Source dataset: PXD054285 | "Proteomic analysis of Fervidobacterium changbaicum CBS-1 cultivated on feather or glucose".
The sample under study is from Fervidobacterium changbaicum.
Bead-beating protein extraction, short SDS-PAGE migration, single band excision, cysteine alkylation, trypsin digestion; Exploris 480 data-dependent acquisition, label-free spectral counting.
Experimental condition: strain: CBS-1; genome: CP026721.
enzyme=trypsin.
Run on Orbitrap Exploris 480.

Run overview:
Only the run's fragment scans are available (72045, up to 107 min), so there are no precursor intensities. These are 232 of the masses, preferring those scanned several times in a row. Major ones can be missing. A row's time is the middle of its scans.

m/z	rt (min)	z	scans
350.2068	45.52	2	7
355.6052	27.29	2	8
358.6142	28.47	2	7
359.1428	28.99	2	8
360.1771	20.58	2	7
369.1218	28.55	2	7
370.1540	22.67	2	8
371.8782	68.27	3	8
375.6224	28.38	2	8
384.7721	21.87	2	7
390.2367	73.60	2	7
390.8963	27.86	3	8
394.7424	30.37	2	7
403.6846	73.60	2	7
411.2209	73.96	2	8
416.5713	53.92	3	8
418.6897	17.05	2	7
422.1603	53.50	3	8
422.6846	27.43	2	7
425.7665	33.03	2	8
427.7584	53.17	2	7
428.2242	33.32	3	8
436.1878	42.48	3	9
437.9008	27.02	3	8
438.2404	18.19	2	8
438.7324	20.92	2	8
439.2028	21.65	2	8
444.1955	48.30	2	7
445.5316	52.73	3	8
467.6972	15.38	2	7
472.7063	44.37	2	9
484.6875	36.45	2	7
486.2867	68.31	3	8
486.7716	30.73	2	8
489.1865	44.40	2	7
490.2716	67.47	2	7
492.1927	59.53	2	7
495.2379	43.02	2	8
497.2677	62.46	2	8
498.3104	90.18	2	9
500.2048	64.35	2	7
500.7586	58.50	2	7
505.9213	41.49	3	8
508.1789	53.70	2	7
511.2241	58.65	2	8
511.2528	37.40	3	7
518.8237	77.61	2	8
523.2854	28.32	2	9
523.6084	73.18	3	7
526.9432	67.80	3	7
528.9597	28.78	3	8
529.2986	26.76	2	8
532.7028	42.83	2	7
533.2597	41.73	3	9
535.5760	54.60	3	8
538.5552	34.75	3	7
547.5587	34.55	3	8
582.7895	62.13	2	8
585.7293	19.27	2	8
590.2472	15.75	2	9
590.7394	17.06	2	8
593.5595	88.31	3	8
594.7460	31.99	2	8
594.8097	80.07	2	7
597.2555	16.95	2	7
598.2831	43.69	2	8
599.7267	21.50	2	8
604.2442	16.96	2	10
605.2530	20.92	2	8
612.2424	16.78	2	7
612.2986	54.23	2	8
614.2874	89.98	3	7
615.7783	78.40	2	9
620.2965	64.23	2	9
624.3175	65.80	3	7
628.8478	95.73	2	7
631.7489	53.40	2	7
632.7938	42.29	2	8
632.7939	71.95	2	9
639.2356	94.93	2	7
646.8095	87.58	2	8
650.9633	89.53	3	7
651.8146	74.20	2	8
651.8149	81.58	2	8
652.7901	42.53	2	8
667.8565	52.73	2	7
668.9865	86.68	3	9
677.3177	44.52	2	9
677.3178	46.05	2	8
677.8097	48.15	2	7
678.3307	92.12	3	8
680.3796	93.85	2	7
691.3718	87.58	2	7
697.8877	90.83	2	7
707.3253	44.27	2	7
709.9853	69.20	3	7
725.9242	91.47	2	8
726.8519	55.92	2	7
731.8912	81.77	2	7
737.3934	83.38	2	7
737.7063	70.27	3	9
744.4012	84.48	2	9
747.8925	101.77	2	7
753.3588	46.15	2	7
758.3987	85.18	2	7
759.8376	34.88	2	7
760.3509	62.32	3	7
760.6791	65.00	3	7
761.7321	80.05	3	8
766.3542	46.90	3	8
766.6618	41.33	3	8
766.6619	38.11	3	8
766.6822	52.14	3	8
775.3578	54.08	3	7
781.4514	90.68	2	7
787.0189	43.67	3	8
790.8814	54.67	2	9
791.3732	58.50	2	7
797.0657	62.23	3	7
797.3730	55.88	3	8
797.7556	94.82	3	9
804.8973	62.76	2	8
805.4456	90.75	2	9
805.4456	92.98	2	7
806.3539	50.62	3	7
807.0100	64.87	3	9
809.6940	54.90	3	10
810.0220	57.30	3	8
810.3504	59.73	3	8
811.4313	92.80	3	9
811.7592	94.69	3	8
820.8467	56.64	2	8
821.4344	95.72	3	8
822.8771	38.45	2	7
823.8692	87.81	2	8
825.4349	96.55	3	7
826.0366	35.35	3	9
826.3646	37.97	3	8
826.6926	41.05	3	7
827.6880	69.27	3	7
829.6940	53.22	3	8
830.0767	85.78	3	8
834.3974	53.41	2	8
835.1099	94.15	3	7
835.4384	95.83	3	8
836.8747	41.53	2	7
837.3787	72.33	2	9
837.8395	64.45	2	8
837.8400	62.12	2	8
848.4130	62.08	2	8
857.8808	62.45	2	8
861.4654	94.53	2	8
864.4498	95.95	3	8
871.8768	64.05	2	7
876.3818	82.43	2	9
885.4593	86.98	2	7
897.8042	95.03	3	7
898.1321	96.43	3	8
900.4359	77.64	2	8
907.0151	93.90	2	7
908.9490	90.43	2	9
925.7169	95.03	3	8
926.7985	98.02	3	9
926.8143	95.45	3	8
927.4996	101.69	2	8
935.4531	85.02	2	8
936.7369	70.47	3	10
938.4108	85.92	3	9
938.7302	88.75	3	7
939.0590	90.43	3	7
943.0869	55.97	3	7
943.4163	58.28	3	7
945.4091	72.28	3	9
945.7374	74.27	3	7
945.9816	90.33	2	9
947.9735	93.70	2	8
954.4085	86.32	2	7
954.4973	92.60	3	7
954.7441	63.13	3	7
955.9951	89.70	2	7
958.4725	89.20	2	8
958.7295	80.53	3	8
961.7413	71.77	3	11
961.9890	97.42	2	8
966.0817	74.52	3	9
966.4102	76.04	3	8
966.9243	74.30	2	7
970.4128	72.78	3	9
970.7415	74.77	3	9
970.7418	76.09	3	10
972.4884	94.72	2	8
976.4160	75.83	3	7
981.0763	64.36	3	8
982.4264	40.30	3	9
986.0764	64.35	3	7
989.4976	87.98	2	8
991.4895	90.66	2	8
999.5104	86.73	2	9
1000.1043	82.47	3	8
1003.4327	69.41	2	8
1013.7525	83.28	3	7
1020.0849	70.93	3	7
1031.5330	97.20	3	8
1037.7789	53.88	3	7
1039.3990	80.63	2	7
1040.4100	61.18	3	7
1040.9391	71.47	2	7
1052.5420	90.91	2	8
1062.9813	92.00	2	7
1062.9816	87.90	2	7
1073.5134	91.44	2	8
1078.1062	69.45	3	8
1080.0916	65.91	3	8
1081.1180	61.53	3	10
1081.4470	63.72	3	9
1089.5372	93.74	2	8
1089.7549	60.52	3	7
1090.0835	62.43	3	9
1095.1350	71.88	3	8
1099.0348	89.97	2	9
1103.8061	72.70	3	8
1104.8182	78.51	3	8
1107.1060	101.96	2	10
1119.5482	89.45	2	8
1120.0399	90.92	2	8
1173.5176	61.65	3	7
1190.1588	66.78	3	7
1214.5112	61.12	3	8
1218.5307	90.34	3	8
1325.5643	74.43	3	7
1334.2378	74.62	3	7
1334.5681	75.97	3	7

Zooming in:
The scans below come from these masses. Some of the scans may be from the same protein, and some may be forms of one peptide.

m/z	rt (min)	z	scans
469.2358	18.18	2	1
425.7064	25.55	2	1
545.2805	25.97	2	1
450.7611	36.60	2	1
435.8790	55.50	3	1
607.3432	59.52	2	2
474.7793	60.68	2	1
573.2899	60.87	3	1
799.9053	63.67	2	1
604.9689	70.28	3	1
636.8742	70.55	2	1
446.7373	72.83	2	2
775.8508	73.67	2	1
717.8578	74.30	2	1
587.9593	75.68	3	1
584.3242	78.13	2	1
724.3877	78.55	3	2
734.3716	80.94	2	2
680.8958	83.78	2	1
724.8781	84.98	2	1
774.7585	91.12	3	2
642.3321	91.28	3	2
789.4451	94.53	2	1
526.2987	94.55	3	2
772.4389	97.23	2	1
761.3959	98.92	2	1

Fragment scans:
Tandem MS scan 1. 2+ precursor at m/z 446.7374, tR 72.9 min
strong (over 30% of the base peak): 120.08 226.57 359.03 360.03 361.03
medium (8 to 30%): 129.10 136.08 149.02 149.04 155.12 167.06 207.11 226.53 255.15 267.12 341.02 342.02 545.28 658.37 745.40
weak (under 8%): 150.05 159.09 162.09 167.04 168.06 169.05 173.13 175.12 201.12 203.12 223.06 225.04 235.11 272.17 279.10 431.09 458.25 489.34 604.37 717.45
Assignment: FSISWPR (confidence 0.99)
Identified fragments:
m/z 120.08: immonium F
m/z 159.09: immonium W
m/z 175.12: y1
m/z 207.11: a2
m/z 235.11: b2
m/z 255.15: y2-NH3
m/z 272.17: y2
m/z 458.25: y3
m/z 545.28: y4
m/z 658.37: y5
m/z 745.40: y6

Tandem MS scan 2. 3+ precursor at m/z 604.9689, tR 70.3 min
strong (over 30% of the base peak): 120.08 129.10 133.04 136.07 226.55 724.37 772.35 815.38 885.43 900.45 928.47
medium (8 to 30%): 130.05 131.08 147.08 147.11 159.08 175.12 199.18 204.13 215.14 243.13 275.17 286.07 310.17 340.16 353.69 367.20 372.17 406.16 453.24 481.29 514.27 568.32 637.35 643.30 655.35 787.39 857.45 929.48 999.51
Assignment: RPLNSSC(+57.02)IIEEFYGK (confidence 0.99)
Identified fragments:
m/z 120.08: immonium F
m/z 129.10: y1-H2O
m/z 133.04: immonium C(cam)
m/z 136.07: immonium Y
m/z 147.11: y1
m/z 175.12: b3-H2O(2+)
m/z 204.13: y2
m/z 215.14: internal IE-CO
m/z 243.13: internal IE
m/z 367.20: y3
m/z 372.17: internal IEE
m/z 406.16: internal EEF
m/z 481.29: b4
m/z 514.27: y4
m/z 568.32: b5
m/z 637.35: b6-H2O
m/z 643.30: y5
m/z 655.35: b6
m/z 772.35: y6
m/z 815.38: b7
m/z 885.43: y7
m/z 928.47: b8

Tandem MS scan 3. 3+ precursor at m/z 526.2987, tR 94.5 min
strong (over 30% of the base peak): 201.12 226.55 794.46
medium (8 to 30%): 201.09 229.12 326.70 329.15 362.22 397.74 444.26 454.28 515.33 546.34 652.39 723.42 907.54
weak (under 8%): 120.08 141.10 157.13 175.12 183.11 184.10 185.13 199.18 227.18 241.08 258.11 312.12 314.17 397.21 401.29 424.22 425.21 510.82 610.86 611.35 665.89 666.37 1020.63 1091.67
Assignment: DLQEALIAAHNLLR (confidence 0.99)
Identified fragments:
m/z 157.13: internal AL-CO
m/z 175.12: y1
m/z 185.13: internal AL
m/z 199.18: internal LI-CO
m/z 201.09: internal EA
m/z 201.12: a2
m/z 227.18: internal LI
m/z 229.12: b2
m/z 258.11: internal QE
m/z 314.17: internal EAL
m/z 326.70: y5(2+)
m/z 329.15: internal QEA
m/z 362.22: y6(2+)
m/z 397.74: y7(2+)
m/z 401.29: y3
m/z 454.28: y8(2+)
m/z 510.82: y9(2+)
m/z 515.33: y4
m/z 546.34: y10(2+)
m/z 610.86: y11(2+)
m/z 652.39: y5
m/z 665.89: y12-H2O(2+)
m/z 666.37: y12-NH3(2+)
m/z 723.42: y6
m/z 794.46: y7
m/z 907.54: y8
m/z 1020.63: y9
m/z 1091.67: y10

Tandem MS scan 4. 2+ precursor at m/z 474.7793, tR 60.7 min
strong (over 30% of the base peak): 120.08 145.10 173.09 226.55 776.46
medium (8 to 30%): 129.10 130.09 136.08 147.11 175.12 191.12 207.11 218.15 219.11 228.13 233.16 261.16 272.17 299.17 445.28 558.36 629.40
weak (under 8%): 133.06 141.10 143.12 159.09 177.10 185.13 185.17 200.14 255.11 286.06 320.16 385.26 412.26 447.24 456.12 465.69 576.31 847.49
Assignment: TAFALNLAK (confidence 0.99)
Identified fragments:
m/z 120.08: immonium F
m/z 129.10: y1-H2O
m/z 130.09: y1-NH3
m/z 145.10: a2
m/z 147.11: y1
m/z 173.09: b2
m/z 185.13: internal AL
m/z 191.12: internal AF-CO
m/z 200.14: y2-H2O
m/z 218.15: y2
m/z 219.11: internal AF
m/z 228.13: internal LN
m/z 299.17: internal ALN
m/z 320.16: b3
m/z 412.26: internal ALNL
m/z 445.28: y4
m/z 558.36: y5
m/z 629.40: y6
m/z 776.46: y7
m/z 847.49: y8

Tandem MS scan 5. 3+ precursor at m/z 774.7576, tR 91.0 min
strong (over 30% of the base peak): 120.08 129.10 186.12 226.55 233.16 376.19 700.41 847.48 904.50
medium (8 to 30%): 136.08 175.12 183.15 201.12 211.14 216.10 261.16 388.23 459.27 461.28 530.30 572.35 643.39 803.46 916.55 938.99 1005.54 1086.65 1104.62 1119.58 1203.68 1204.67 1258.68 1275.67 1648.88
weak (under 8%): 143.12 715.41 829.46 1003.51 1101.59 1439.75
Assignment: FLDIGKPIYGVNTGFGALANVR (confidence 0.99)
Identified fragments:
m/z 120.08: immonium F
m/z 136.08: immonium Y
m/z 175.12: y1
m/z 183.15: internal PI-CO
m/z 186.12: internal GK
m/z 211.14: internal PI
m/z 216.10: internal NT
m/z 233.16: a2
m/z 261.16: b2
m/z 376.19: b3
m/z 388.23: y3
m/z 459.27: y4
m/z 530.30: internal PIYGV
m/z 572.35: y5
m/z 643.39: y6
m/z 700.41: y7
m/z 847.48: y8
m/z 904.50: y9
m/z 1005.54: y10
m/z 1101.59: y11-H2O
m/z 1119.58: y11
m/z 1203.68: b11
m/z 1275.67: y13
m/z 1648.88: y16

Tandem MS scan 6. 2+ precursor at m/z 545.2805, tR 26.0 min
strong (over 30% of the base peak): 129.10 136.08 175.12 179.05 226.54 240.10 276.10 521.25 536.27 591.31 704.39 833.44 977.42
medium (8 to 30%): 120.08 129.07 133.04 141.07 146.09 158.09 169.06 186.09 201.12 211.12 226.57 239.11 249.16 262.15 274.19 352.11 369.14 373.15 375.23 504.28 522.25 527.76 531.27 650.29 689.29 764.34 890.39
Assignment: QQEISEISR (confidence 0.99)
Identified fragments:
m/z 158.09: y1-NH3
m/z 175.12: y1
m/z 201.12: internal IS
m/z 239.11: b2-H2O
m/z 240.10: b2-NH3
m/z 262.15: y2
m/z 369.14: b3-NH3
m/z 375.23: y3
m/z 504.28: y4
m/z 536.27: precursor-H2O(2+)
m/z 591.31: y5
m/z 704.39: y6
m/z 833.44: y7

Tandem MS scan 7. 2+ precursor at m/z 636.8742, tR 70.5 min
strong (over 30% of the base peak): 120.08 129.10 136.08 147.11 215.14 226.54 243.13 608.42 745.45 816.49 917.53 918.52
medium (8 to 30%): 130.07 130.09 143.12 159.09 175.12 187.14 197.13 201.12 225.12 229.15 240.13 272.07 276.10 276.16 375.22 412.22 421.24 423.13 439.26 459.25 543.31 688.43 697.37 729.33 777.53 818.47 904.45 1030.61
Assignment: ELITAGSLIVEK (confidence 0.99)
Identified fragments:
m/z 129.10: y1-H2O
m/z 130.09: y1-NH3
m/z 147.11: y1
m/z 201.12: internal SL
m/z 215.14: a2
m/z 225.12: b2-H2O
m/z 243.13: b2
m/z 276.16: y2
m/z 375.22: y3
m/z 439.26: b4-H2O
m/z 688.43: y6
m/z 745.45: y7
m/z 816.49: y8
m/z 917.53: y9
m/z 1030.61: y10

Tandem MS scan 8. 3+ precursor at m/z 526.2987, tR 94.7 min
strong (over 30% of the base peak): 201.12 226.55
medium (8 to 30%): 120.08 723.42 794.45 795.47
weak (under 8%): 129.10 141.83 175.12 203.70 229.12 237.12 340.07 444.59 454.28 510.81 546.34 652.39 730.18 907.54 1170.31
The same precursor as scan 3 and at about the same time. Shared peaks include that scan's y1, y5, y6, y7, y8, y8(2+), y9(2+) and y10(2+).
Assignment: DLQEALIAAHNLLR (confidence 0.99)
Identified fragments:
m/z 175.12: y1
m/z 201.12: a2
m/z 229.12: b2
m/z 454.28: y8(2+)
m/z 510.81: y9(2+)
m/z 546.34: y10(2+)
m/z 652.39: y5
m/z 723.42: y6
m/z 794.45: y7
m/z 907.54: y8

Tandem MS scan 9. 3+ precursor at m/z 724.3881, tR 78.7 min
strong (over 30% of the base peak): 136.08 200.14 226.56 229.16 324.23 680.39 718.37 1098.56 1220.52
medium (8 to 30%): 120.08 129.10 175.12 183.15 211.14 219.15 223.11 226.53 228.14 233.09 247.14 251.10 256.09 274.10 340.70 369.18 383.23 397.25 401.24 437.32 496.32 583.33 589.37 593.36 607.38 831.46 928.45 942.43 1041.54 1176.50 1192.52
Assignment: NIILSHSAGIGNYLSEDIVR (confidence 0.60); or another sequence or form (confidence 0.40)
Identified fragments:
m/z 136.08: immonium Y
m/z 175.12: y1
m/z 200.14: a2
m/z 228.14: b2
m/z 718.37: y6
m/z 831.46: y7

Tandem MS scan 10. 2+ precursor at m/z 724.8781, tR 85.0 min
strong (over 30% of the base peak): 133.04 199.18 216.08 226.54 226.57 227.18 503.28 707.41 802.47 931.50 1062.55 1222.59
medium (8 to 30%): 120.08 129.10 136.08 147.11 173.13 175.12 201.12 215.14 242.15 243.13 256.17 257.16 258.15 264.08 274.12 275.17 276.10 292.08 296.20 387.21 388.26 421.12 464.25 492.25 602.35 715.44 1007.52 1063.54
Assignment: LLC(+57.02)MESLVDLQK (confidence 0.99)
Identified fragments:
m/z 129.10: y1-H2O
m/z 133.04: immonium C(cam)
m/z 147.11: y1
m/z 173.13: internal SL-CO
m/z 199.18: a2
m/z 201.12: internal SL
m/z 227.18: b2
m/z 242.15: internal LQ
m/z 257.16: y2-H2O
m/z 258.15: y2-NH3
m/z 274.12: internal LC(+57.02)
m/z 275.17: y2
m/z 387.21: b3
m/z 388.26: y3
m/z 421.12: internal C(+57.02)ME
m/z 503.28: y4
m/z 602.35: y5
m/z 715.44: y6
m/z 802.47: y7
m/z 931.50: y8
m/z 1062.55: y9
m/z 1222.59: y10

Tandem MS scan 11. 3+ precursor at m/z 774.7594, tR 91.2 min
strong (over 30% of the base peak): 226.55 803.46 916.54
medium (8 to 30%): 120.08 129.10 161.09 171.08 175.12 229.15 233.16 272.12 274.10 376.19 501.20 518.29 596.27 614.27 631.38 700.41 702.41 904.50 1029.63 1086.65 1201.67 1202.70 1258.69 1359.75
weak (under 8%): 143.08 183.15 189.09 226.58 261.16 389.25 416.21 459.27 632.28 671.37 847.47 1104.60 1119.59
Same precursor as scan 5 and at about the same time. Shared peaks include scan 5's b2, b3, y1, y4, y7, y9 and y11.
Assignment: FLDIGKPIYGVNTGFGALANVR (confidence 0.90)
Identified fragments:
m/z 120.08: immonium F
m/z 175.12: y1
m/z 233.16: a2
m/z 261.16: b2
m/z 376.19: b3
m/z 459.27: y4
m/z 700.41: y7
m/z 904.50: y9
m/z 1104.60: b10
m/z 1119.59: y11
Likely co-fragmented peptide: STTGDGLITALETIR (2+, m/z 774.42): b2 189.09, y3 389.25, y4 518.29, y5 631.38, y6 702.41, y7 803.46, y8 916.54, y9 1029.63, y10 1086.65, y11 1201.67, y12 1258.69, y13 1359.75

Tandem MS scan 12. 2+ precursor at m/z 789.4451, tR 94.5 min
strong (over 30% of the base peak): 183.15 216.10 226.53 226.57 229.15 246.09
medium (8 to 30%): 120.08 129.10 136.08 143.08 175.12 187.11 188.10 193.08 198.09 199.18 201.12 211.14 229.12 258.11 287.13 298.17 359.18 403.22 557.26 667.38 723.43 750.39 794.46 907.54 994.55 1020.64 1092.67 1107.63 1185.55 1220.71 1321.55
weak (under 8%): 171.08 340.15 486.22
Assignment: DLQEALIAAHNLLR isolated at M+1 (confidence 0.99)
Identified fragments:
m/z 175.12: y1
m/z 201.12: a2
m/z 229.12: b2
m/z 340.15: b3-NH3
m/z 486.22: b4
m/z 557.26: b5
m/z 723.43: y6
m/z 794.46: y7
m/z 907.54: y8
m/z 1020.64: y9
m/z 1220.71: y11

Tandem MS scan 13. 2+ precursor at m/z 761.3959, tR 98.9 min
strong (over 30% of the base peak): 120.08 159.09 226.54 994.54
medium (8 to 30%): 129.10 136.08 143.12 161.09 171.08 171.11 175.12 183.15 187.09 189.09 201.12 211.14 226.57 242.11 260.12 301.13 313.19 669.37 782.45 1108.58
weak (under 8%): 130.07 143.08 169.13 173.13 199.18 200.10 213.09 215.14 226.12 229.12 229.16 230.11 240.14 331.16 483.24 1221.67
Assignment: GGWLNPDIALYFR (confidence 0.99)
Identified fragments:
m/z 120.08: immonium F
m/z 136.08: immonium Y
m/z 159.09: immonium W
m/z 175.12: y1
m/z 201.12: internal DI-CO
m/z 213.09: internal PD
m/z 229.12: internal DI
m/z 301.13: b3
m/z 669.37: y5
m/z 782.45: y6
m/z 994.54: y8
m/z 1108.58: y9
m/z 1221.67: y10

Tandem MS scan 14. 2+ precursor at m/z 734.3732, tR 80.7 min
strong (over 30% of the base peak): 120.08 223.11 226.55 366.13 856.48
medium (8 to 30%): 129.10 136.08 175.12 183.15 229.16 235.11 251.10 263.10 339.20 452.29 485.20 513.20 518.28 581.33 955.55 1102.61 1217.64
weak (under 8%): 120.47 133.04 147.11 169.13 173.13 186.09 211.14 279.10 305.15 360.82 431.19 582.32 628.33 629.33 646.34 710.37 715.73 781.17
Assignment: SYDFVPIQLEEK (confidence 0.99)
Identified fragments:
m/z 120.08: immonium F
m/z 129.10: y1-H2O
m/z 136.08: immonium Y
m/z 147.11: y1
m/z 183.15: internal PI-CO
m/z 211.14: internal PI
m/z 223.11: a2
m/z 235.11: internal DF-CO
m/z 251.10: b2
m/z 263.10: internal DF
m/z 279.10: internal YD
m/z 339.20: internal PIQ
m/z 366.13: b3
m/z 452.29: internal PIQL
m/z 485.20: a4
m/z 513.20: b4
m/z 518.28: y4
m/z 581.33: internal PIQLE
m/z 628.33: y5-H2O
m/z 646.34: y5
m/z 856.48: y7
m/z 955.55: y8
m/z 1102.61: y9
m/z 1217.64: y10

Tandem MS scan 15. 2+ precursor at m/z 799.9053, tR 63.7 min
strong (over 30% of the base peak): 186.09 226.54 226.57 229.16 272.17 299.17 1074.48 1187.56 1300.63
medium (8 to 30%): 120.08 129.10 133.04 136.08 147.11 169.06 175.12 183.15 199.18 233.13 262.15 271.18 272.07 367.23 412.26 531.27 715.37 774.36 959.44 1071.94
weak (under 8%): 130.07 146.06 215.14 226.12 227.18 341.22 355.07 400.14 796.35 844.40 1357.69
Assignment: ANIIIDDESNLEPR (confidence 0.99)
Identified fragments:
m/z 169.06: b2-NH3
m/z 175.12: y1
m/z 186.09: b2
m/z 199.18: internal II-CO
m/z 227.18: internal II
m/z 271.18: a3
m/z 272.17: y2
m/z 299.17: b3
m/z 341.22: internal NII
m/z 412.26: b4
m/z 715.37: y6
m/z 959.44: y8
m/z 1074.48: y9
m/z 1187.56: y10
m/z 1300.63: y11

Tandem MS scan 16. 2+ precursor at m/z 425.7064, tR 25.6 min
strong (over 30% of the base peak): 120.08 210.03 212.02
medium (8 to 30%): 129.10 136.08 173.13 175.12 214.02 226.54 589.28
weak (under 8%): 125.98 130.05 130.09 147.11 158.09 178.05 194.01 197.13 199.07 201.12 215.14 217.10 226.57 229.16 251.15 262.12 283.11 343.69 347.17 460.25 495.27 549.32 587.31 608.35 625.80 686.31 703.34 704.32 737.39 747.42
Assignment: FNELGDR (confidence 0.99)
Identified fragments:
m/z 120.08: immonium F
m/z 158.09: y1-NH3
m/z 175.12: y1
m/z 262.12: b2
m/z 347.17: y3
m/z 460.25: y4
m/z 589.28: y5
m/z 686.31: y6-NH3
m/z 703.34: y6

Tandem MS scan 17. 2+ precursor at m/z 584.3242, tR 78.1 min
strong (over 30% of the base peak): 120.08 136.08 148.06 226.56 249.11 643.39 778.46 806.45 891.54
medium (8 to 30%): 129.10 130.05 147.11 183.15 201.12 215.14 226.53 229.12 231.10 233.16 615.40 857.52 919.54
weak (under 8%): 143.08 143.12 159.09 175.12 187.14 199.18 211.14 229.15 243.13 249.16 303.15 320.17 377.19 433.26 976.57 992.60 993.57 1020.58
Assignment: YRLPLYITE (confidence 0.99)
Identified fragments:
m/z 130.05: y1-H2O
m/z 136.08: immonium Y
m/z 148.06: y1
m/z 183.15: internal LP-CO
m/z 187.14: internal IT-CO
m/z 211.14: internal LP
m/z 215.14: internal IT
m/z 231.10: y2-H2O
m/z 249.11: y2
m/z 303.15: b2-NH3
m/z 320.17: b2
m/z 433.26: b3
m/z 615.40: a5
m/z 643.39: b5
m/z 778.46: a6
m/z 806.45: b6
m/z 891.54: a7
m/z 919.54: b7
m/z 992.60: a8
m/z 1020.58: b8

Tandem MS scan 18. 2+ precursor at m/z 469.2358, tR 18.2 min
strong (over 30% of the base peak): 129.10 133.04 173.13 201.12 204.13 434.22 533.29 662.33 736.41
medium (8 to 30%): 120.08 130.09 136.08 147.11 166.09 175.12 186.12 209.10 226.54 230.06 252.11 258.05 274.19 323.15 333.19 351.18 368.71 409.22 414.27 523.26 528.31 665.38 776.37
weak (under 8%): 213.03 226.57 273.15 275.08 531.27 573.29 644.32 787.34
Assignment: AHGHAVQAF (confidence 0.65); or another sequence or form (confidence 0.35)
Identified fragments:
m/z 120.08: immonium F
m/z 166.09: y1
m/z 209.10: b2
m/z 351.18: b7(2+)
m/z 573.29: b6

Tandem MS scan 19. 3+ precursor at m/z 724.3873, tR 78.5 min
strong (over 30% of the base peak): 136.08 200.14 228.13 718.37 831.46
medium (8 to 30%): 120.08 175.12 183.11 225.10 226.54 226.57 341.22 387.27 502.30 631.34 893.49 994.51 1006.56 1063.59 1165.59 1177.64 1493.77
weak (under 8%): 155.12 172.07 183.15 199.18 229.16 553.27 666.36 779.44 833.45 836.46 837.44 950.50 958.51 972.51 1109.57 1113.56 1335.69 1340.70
Assignment: NIILSHSAGIGNYLSEDIVR (confidence 0.99)
Identified fragments:
m/z 136.08: immonium Y
m/z 172.07: internal GN
m/z 175.12: y1
m/z 200.14: a2
m/z 225.10: internal SH
m/z 228.13: b2
m/z 341.22: b3
m/z 387.27: y3
m/z 502.30: y4
m/z 631.34: y5
m/z 718.37: y6
m/z 831.46: y7
m/z 836.46: b8
m/z 893.49: b9
m/z 972.51: y18(2+)
m/z 994.51: y8
m/z 1006.56: b10
m/z 1063.59: b11
m/z 1165.59: y10
m/z 1177.64: b12
m/z 1335.69: y12
m/z 1340.70: b13
m/z 1493.77: y14

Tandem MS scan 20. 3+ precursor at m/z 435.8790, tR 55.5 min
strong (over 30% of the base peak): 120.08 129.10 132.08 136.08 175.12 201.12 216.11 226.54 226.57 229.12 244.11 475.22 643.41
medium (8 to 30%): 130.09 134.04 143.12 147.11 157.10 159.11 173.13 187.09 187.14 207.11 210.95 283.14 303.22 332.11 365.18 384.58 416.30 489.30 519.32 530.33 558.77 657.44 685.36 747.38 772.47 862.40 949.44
Assignment: GWLSDEEWKR (confidence 0.99)
Identified fragments:
m/z 175.12: y1
m/z 216.11: a2
m/z 244.11: b2
m/z 303.22: y2
m/z 332.11: internal SDE
m/z 365.18: y5-H2O(2+)
m/z 475.22: y7(2+)
m/z 489.30: y3
m/z 747.38: y5
m/z 862.40: y6
m/z 949.44: y7

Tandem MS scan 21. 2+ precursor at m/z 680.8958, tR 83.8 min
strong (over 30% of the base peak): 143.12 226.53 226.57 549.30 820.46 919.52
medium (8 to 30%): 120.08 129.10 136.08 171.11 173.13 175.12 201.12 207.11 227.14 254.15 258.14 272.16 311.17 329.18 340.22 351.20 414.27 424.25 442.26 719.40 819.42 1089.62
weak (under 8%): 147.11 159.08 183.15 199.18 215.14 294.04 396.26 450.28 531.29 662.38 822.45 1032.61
Assignment: GLTGLVTGIPTGFK (confidence 0.99)
Identified fragments:
m/z 120.08: immonium F
m/z 129.10: y1-H2O
m/z 143.12: a2
m/z 147.11: y1
m/z 159.08: internal TG
m/z 171.11: b2
m/z 173.13: internal VT-CO
m/z 201.12: internal VT
m/z 215.14: internal LT
m/z 254.15: b3-H2O
m/z 258.14: internal VTG
m/z 272.16: b3
m/z 311.17: b4-H2O
m/z 329.18: b4
m/z 351.20: y3
m/z 414.27: a5
m/z 424.25: b5-H2O
m/z 442.26: b5
m/z 531.29: y5-H2O
m/z 549.30: y5
m/z 662.38: y6
m/z 719.40: y7
m/z 820.46: y8
m/z 919.52: y9
m/z 1032.61: y10
m/z 1089.62: y11

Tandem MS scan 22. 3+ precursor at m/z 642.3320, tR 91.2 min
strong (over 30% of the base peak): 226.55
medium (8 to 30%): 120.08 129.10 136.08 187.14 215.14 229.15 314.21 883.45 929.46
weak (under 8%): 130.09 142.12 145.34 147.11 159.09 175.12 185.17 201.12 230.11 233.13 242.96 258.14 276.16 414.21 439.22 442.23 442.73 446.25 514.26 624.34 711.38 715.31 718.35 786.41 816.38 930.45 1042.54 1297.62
Assignment: ITLYHWDLPYALYEK (confidence 0.99)
Identified fragments:
m/z 129.10: y1-H2O
m/z 130.09: y1-NH3
m/z 136.08: immonium Y
m/z 147.11: y1
m/z 159.09: immonium W
m/z 187.14: a2
m/z 215.14: b2
m/z 258.14: y2-H2O
m/z 276.16: y2
m/z 414.21: internal LYH
m/z 439.22: y3
m/z 442.23: y7(2+)
m/z 786.41: y6
m/z 883.45: y7
m/z 929.46: b7
m/z 1042.54: b8
m/z 1297.62: y10

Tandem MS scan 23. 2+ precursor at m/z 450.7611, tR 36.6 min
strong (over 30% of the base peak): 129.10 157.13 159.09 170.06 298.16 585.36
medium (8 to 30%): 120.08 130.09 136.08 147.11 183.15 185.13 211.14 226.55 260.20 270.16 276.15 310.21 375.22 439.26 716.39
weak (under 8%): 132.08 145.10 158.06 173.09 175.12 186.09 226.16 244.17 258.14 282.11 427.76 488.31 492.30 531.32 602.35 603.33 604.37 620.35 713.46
Assignment: AINAGVDLK (confidence 0.99)
Identified fragments:
m/z 129.10: y1-H2O
m/z 130.09: y1-NH3
m/z 147.11: y1
m/z 157.13: a2
m/z 185.13: b2
m/z 260.20: y2
m/z 375.22: y3
m/z 531.32: y5
m/z 602.35: y6
m/z 716.39: y7

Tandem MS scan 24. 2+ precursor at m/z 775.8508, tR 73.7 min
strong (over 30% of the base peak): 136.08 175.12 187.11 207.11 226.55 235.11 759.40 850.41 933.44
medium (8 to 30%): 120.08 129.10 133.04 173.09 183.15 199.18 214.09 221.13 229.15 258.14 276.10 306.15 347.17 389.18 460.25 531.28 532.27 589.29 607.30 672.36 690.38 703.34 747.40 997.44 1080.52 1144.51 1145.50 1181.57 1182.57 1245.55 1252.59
Compared with scan 16, the neutral mass is about 700.29 Da heavier. Recurring here: that scan's y1, y3, y4, y5 and y6.
Assignment: AYATFM(+15.99)FNELGDR (confidence 0.99)
Identified fragments:
m/z 120.08: immonium F
m/z 136.08: immonium Y
m/z 173.09: internal AT
m/z 175.12: y1
m/z 207.11: a2
m/z 235.11: b2
m/z 306.15: b3
m/z 347.17: y3
m/z 389.18: b4-H2O
m/z 460.25: y4
m/z 589.29: y5
m/z 703.34: y6
m/z 850.41: y7
m/z 933.44: y8-CH4SO
m/z 997.44: y8
m/z 1080.52: y9-CH4SO
m/z 1144.51: y9
m/z 1245.55: y10
m/z 1252.59: y11-CH4SO

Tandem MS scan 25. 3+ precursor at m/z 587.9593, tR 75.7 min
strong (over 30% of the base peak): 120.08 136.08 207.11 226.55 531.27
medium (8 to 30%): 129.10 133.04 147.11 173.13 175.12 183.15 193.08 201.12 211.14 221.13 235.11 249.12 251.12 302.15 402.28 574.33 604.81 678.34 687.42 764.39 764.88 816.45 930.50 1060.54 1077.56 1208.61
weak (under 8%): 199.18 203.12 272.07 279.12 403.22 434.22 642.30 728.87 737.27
Assignment: AYATFMFNELGDRVK (confidence 0.99)
Identified fragments:
m/z 120.08: immonium F
m/z 129.10: y1-H2O
m/z 136.08: immonium Y
m/z 147.11: y1
m/z 207.11: a2
m/z 221.13: internal TF-CO
m/z 235.11: b2
m/z 249.12: internal TF
m/z 251.12: internal FM-CO
m/z 279.12: internal FM
m/z 402.28: y3
m/z 574.33: y5
m/z 604.81: y10(2+)
m/z 678.34: y11(2+)
m/z 687.42: y6
m/z 728.87: y12(2+)
m/z 764.39: y13(2+)
m/z 764.88: y13(2+) M+1
m/z 816.45: y7
m/z 930.50: y8
m/z 1060.54: y9-NH3
m/z 1077.56: y9
m/z 1208.61: y10

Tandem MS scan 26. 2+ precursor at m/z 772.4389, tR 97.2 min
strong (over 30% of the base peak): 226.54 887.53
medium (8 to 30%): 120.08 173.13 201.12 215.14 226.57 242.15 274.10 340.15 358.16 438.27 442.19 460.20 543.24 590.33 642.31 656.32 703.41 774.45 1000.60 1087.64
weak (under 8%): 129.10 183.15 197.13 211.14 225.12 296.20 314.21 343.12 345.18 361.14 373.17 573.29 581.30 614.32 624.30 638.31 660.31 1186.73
Assignment: ELDVSIIALSQLSR (confidence 0.99)
Identified fragments:
m/z 215.14: a2
m/z 225.12: b2-H2O
m/z 314.21: internal SII
m/z 340.15: b3-H2O
m/z 358.16: b3
m/z 573.29: y5-NH3
m/z 590.33: y5
m/z 703.41: y6
m/z 774.45: y7
m/z 887.53: y8
m/z 1000.60: y9
m/z 1087.64: y10
m/z 1186.73: y11

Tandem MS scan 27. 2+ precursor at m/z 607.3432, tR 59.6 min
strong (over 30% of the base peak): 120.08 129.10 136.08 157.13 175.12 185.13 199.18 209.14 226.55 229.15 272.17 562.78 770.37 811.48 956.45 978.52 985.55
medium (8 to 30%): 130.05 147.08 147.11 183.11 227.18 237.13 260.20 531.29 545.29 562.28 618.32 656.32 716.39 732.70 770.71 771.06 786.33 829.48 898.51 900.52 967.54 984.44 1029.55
Against scan 23, this peptide measures about 313.16 Da heavier. The peaks in common include that scan's b2, y1, y2 and y7.
Assignment: ALEAINAGVDLK (confidence 0.99)
Identified fragments:
m/z 129.10: y1-H2O
m/z 147.11: y1
m/z 157.13: a2
m/z 185.13: b2
m/z 260.20: y2
m/z 716.39: y7
m/z 811.48: y8-H2O
m/z 829.48: y8
m/z 900.52: y9
m/z 1029.55: y10

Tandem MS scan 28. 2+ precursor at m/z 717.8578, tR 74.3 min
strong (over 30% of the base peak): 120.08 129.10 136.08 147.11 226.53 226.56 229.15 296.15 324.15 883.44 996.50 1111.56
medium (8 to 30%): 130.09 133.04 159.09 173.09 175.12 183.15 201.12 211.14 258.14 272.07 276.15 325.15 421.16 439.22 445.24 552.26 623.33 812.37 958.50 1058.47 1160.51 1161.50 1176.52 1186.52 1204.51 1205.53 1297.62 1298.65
Relative to scan 22, the neutral mass is about 490.27 Da lighter. Shared peaks include scan 22's y1, y2 and y3. Shifted by that mass: scan 22's b8 to 552.26 (b4 here).
Assignment: HWDLPYALYEK (confidence 0.99)
Identified fragments:
m/z 129.10: y1-H2O
m/z 130.09: y1-NH3
m/z 136.08: immonium Y
m/z 147.11: y1
m/z 159.09: immonium W
m/z 183.15: internal LP-CO
m/z 211.14: internal LP
m/z 258.14: y2-H2O
m/z 276.15: y2
m/z 296.15: a2
m/z 324.15: b2
m/z 325.15: b5(2+)
m/z 421.16: b3-H2O
m/z 439.22: y3
m/z 445.24: internal LPYA
m/z 552.26: b4
m/z 623.33: y5
m/z 812.37: b6
m/z 996.50: b8
m/z 1111.56: y9

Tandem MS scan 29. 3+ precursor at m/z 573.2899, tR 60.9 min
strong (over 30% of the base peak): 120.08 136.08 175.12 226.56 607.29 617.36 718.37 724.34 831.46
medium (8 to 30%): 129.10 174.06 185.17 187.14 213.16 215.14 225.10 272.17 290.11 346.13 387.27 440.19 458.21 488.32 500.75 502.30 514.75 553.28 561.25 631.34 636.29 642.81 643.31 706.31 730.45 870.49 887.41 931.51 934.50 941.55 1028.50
Compared with scan 19, the neutral mass is about 453.29 Da lighter. Shared peaks include scan 19's y1, y3, y4, y5, y6 and y7. Shifted by that mass: that scan's b9 to 440.19 (b5 here), b10 to 553.28 (b6 here), b12 to 724.34 (b8 here), b13 to 887.41 (b9 here).
Assignment: SHSAGIGNYLSEDIVR (confidence 0.99)
Identified fragments:
m/z 136.08: immonium Y
m/z 175.12: y1
m/z 225.10: b2
m/z 387.27: y3
m/z 440.19: b5
m/z 502.30: y4
m/z 553.28: b6
m/z 631.34: y5
m/z 718.37: y6
m/z 724.34: b8
m/z 831.46: y7
m/z 887.41: b9

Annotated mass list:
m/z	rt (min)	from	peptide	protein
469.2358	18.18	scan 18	AHGHAVQAF (uncertain)	Beta-glucosidase (A0ABX5QTI7), if the peptide is right
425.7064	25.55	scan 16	FNELGDR	Beta-glucosidase (A0ABX5QTI7)
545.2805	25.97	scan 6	QQEISEISR	dnaB
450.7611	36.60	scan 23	AINAGVDLK	Beta-glucosidase (A0ABX5QTI7)
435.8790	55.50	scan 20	GWLSDEEWKR	dnaB
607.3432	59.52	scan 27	ALEAINAGVDLK	Beta-glucosidase (A0ABX5QTI7)
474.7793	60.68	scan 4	TAFALNLAK	dnaB
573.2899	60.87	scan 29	SHSAGIGNYLSEDIVR	hutH
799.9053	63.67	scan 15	ANIIIDDESNLEPR	dnaB
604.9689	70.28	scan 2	RPLNSSC(+57.02)IIEEFYGK	hutH
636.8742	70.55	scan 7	ELITAGSLIVEK	dnaB
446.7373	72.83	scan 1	FSISWPR	Beta-glucosidase (A0ABX5QTI7)
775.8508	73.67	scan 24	AYATFM(+15.99)FNELGDR	Beta-glucosidase (A0ABX5QTI7)
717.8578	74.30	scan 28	HWDLPYALYEK	Beta-glucosidase (A0ABX5QTI7)
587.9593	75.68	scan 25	AYATFMFNELGDRVK	Beta-glucosidase (A0ABX5QTI7)
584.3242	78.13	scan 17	YRLPLYITE	Beta-glucosidase (A0ABX5QTI7)
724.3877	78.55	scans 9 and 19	NIILSHSAGIGNYLSEDIVR	hutH
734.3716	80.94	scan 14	SYDFVPIQLEEK	hutH
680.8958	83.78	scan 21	GLTGLVTGIPTGFK	dnaB
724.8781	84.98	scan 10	LLC(+57.02)MESLVDLQK	dnaB
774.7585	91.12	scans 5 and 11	FLDIGKPIYGVNTGFGALANVR	hutH
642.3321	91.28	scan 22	ITLYHWDLPYALYEK	Beta-glucosidase (A0ABX5QTI7)
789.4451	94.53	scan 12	DLQEALIAAHNLLR isolated at M+1	Beta-glucosidase (A0ABX5QTI7)
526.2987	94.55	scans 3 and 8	DLQEALIAAHNLLR	Beta-glucosidase (A0ABX5QTI7)
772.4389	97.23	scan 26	ELDVSIIALSQLSR	dnaB
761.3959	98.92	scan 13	GGWLNPDIALYFR	Beta-glucosidase (A0ABX5QTI7)

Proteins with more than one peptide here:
- Scans 1, 3, 8, 12, 13, 16, 17, 22, 23, 24, 25, 27 and 28: 11 peptides of Beta-glucosidase (CBS1_08175, A0ABX5QTI7). These scans cover residues 79-85, 117-159, 186-199, 341-349 and 379-390 of its 438 residues. Scan 18 may belong here too.
- Scans 2, 5, 11, 14, 19 and 29: 5 peptides of Histidine ammonia-lyase (hutH, A0ABX5QPU1). These scans cover residues 54-75, 87-106, 184-195 and 459-473 of its 501 residues. Scan 9 may belong here too.
- Scans 4, 6, 7, 10, 15, 20, 21 and 26: 8 peptides of Replicative DNA helicase (dnaB, A0ABX5QTN9). These scans cover residues 111-122, 177-190, 216-224, 250-261, 265-274, 285-298, 335-343 and 351-364 of its 448 residues.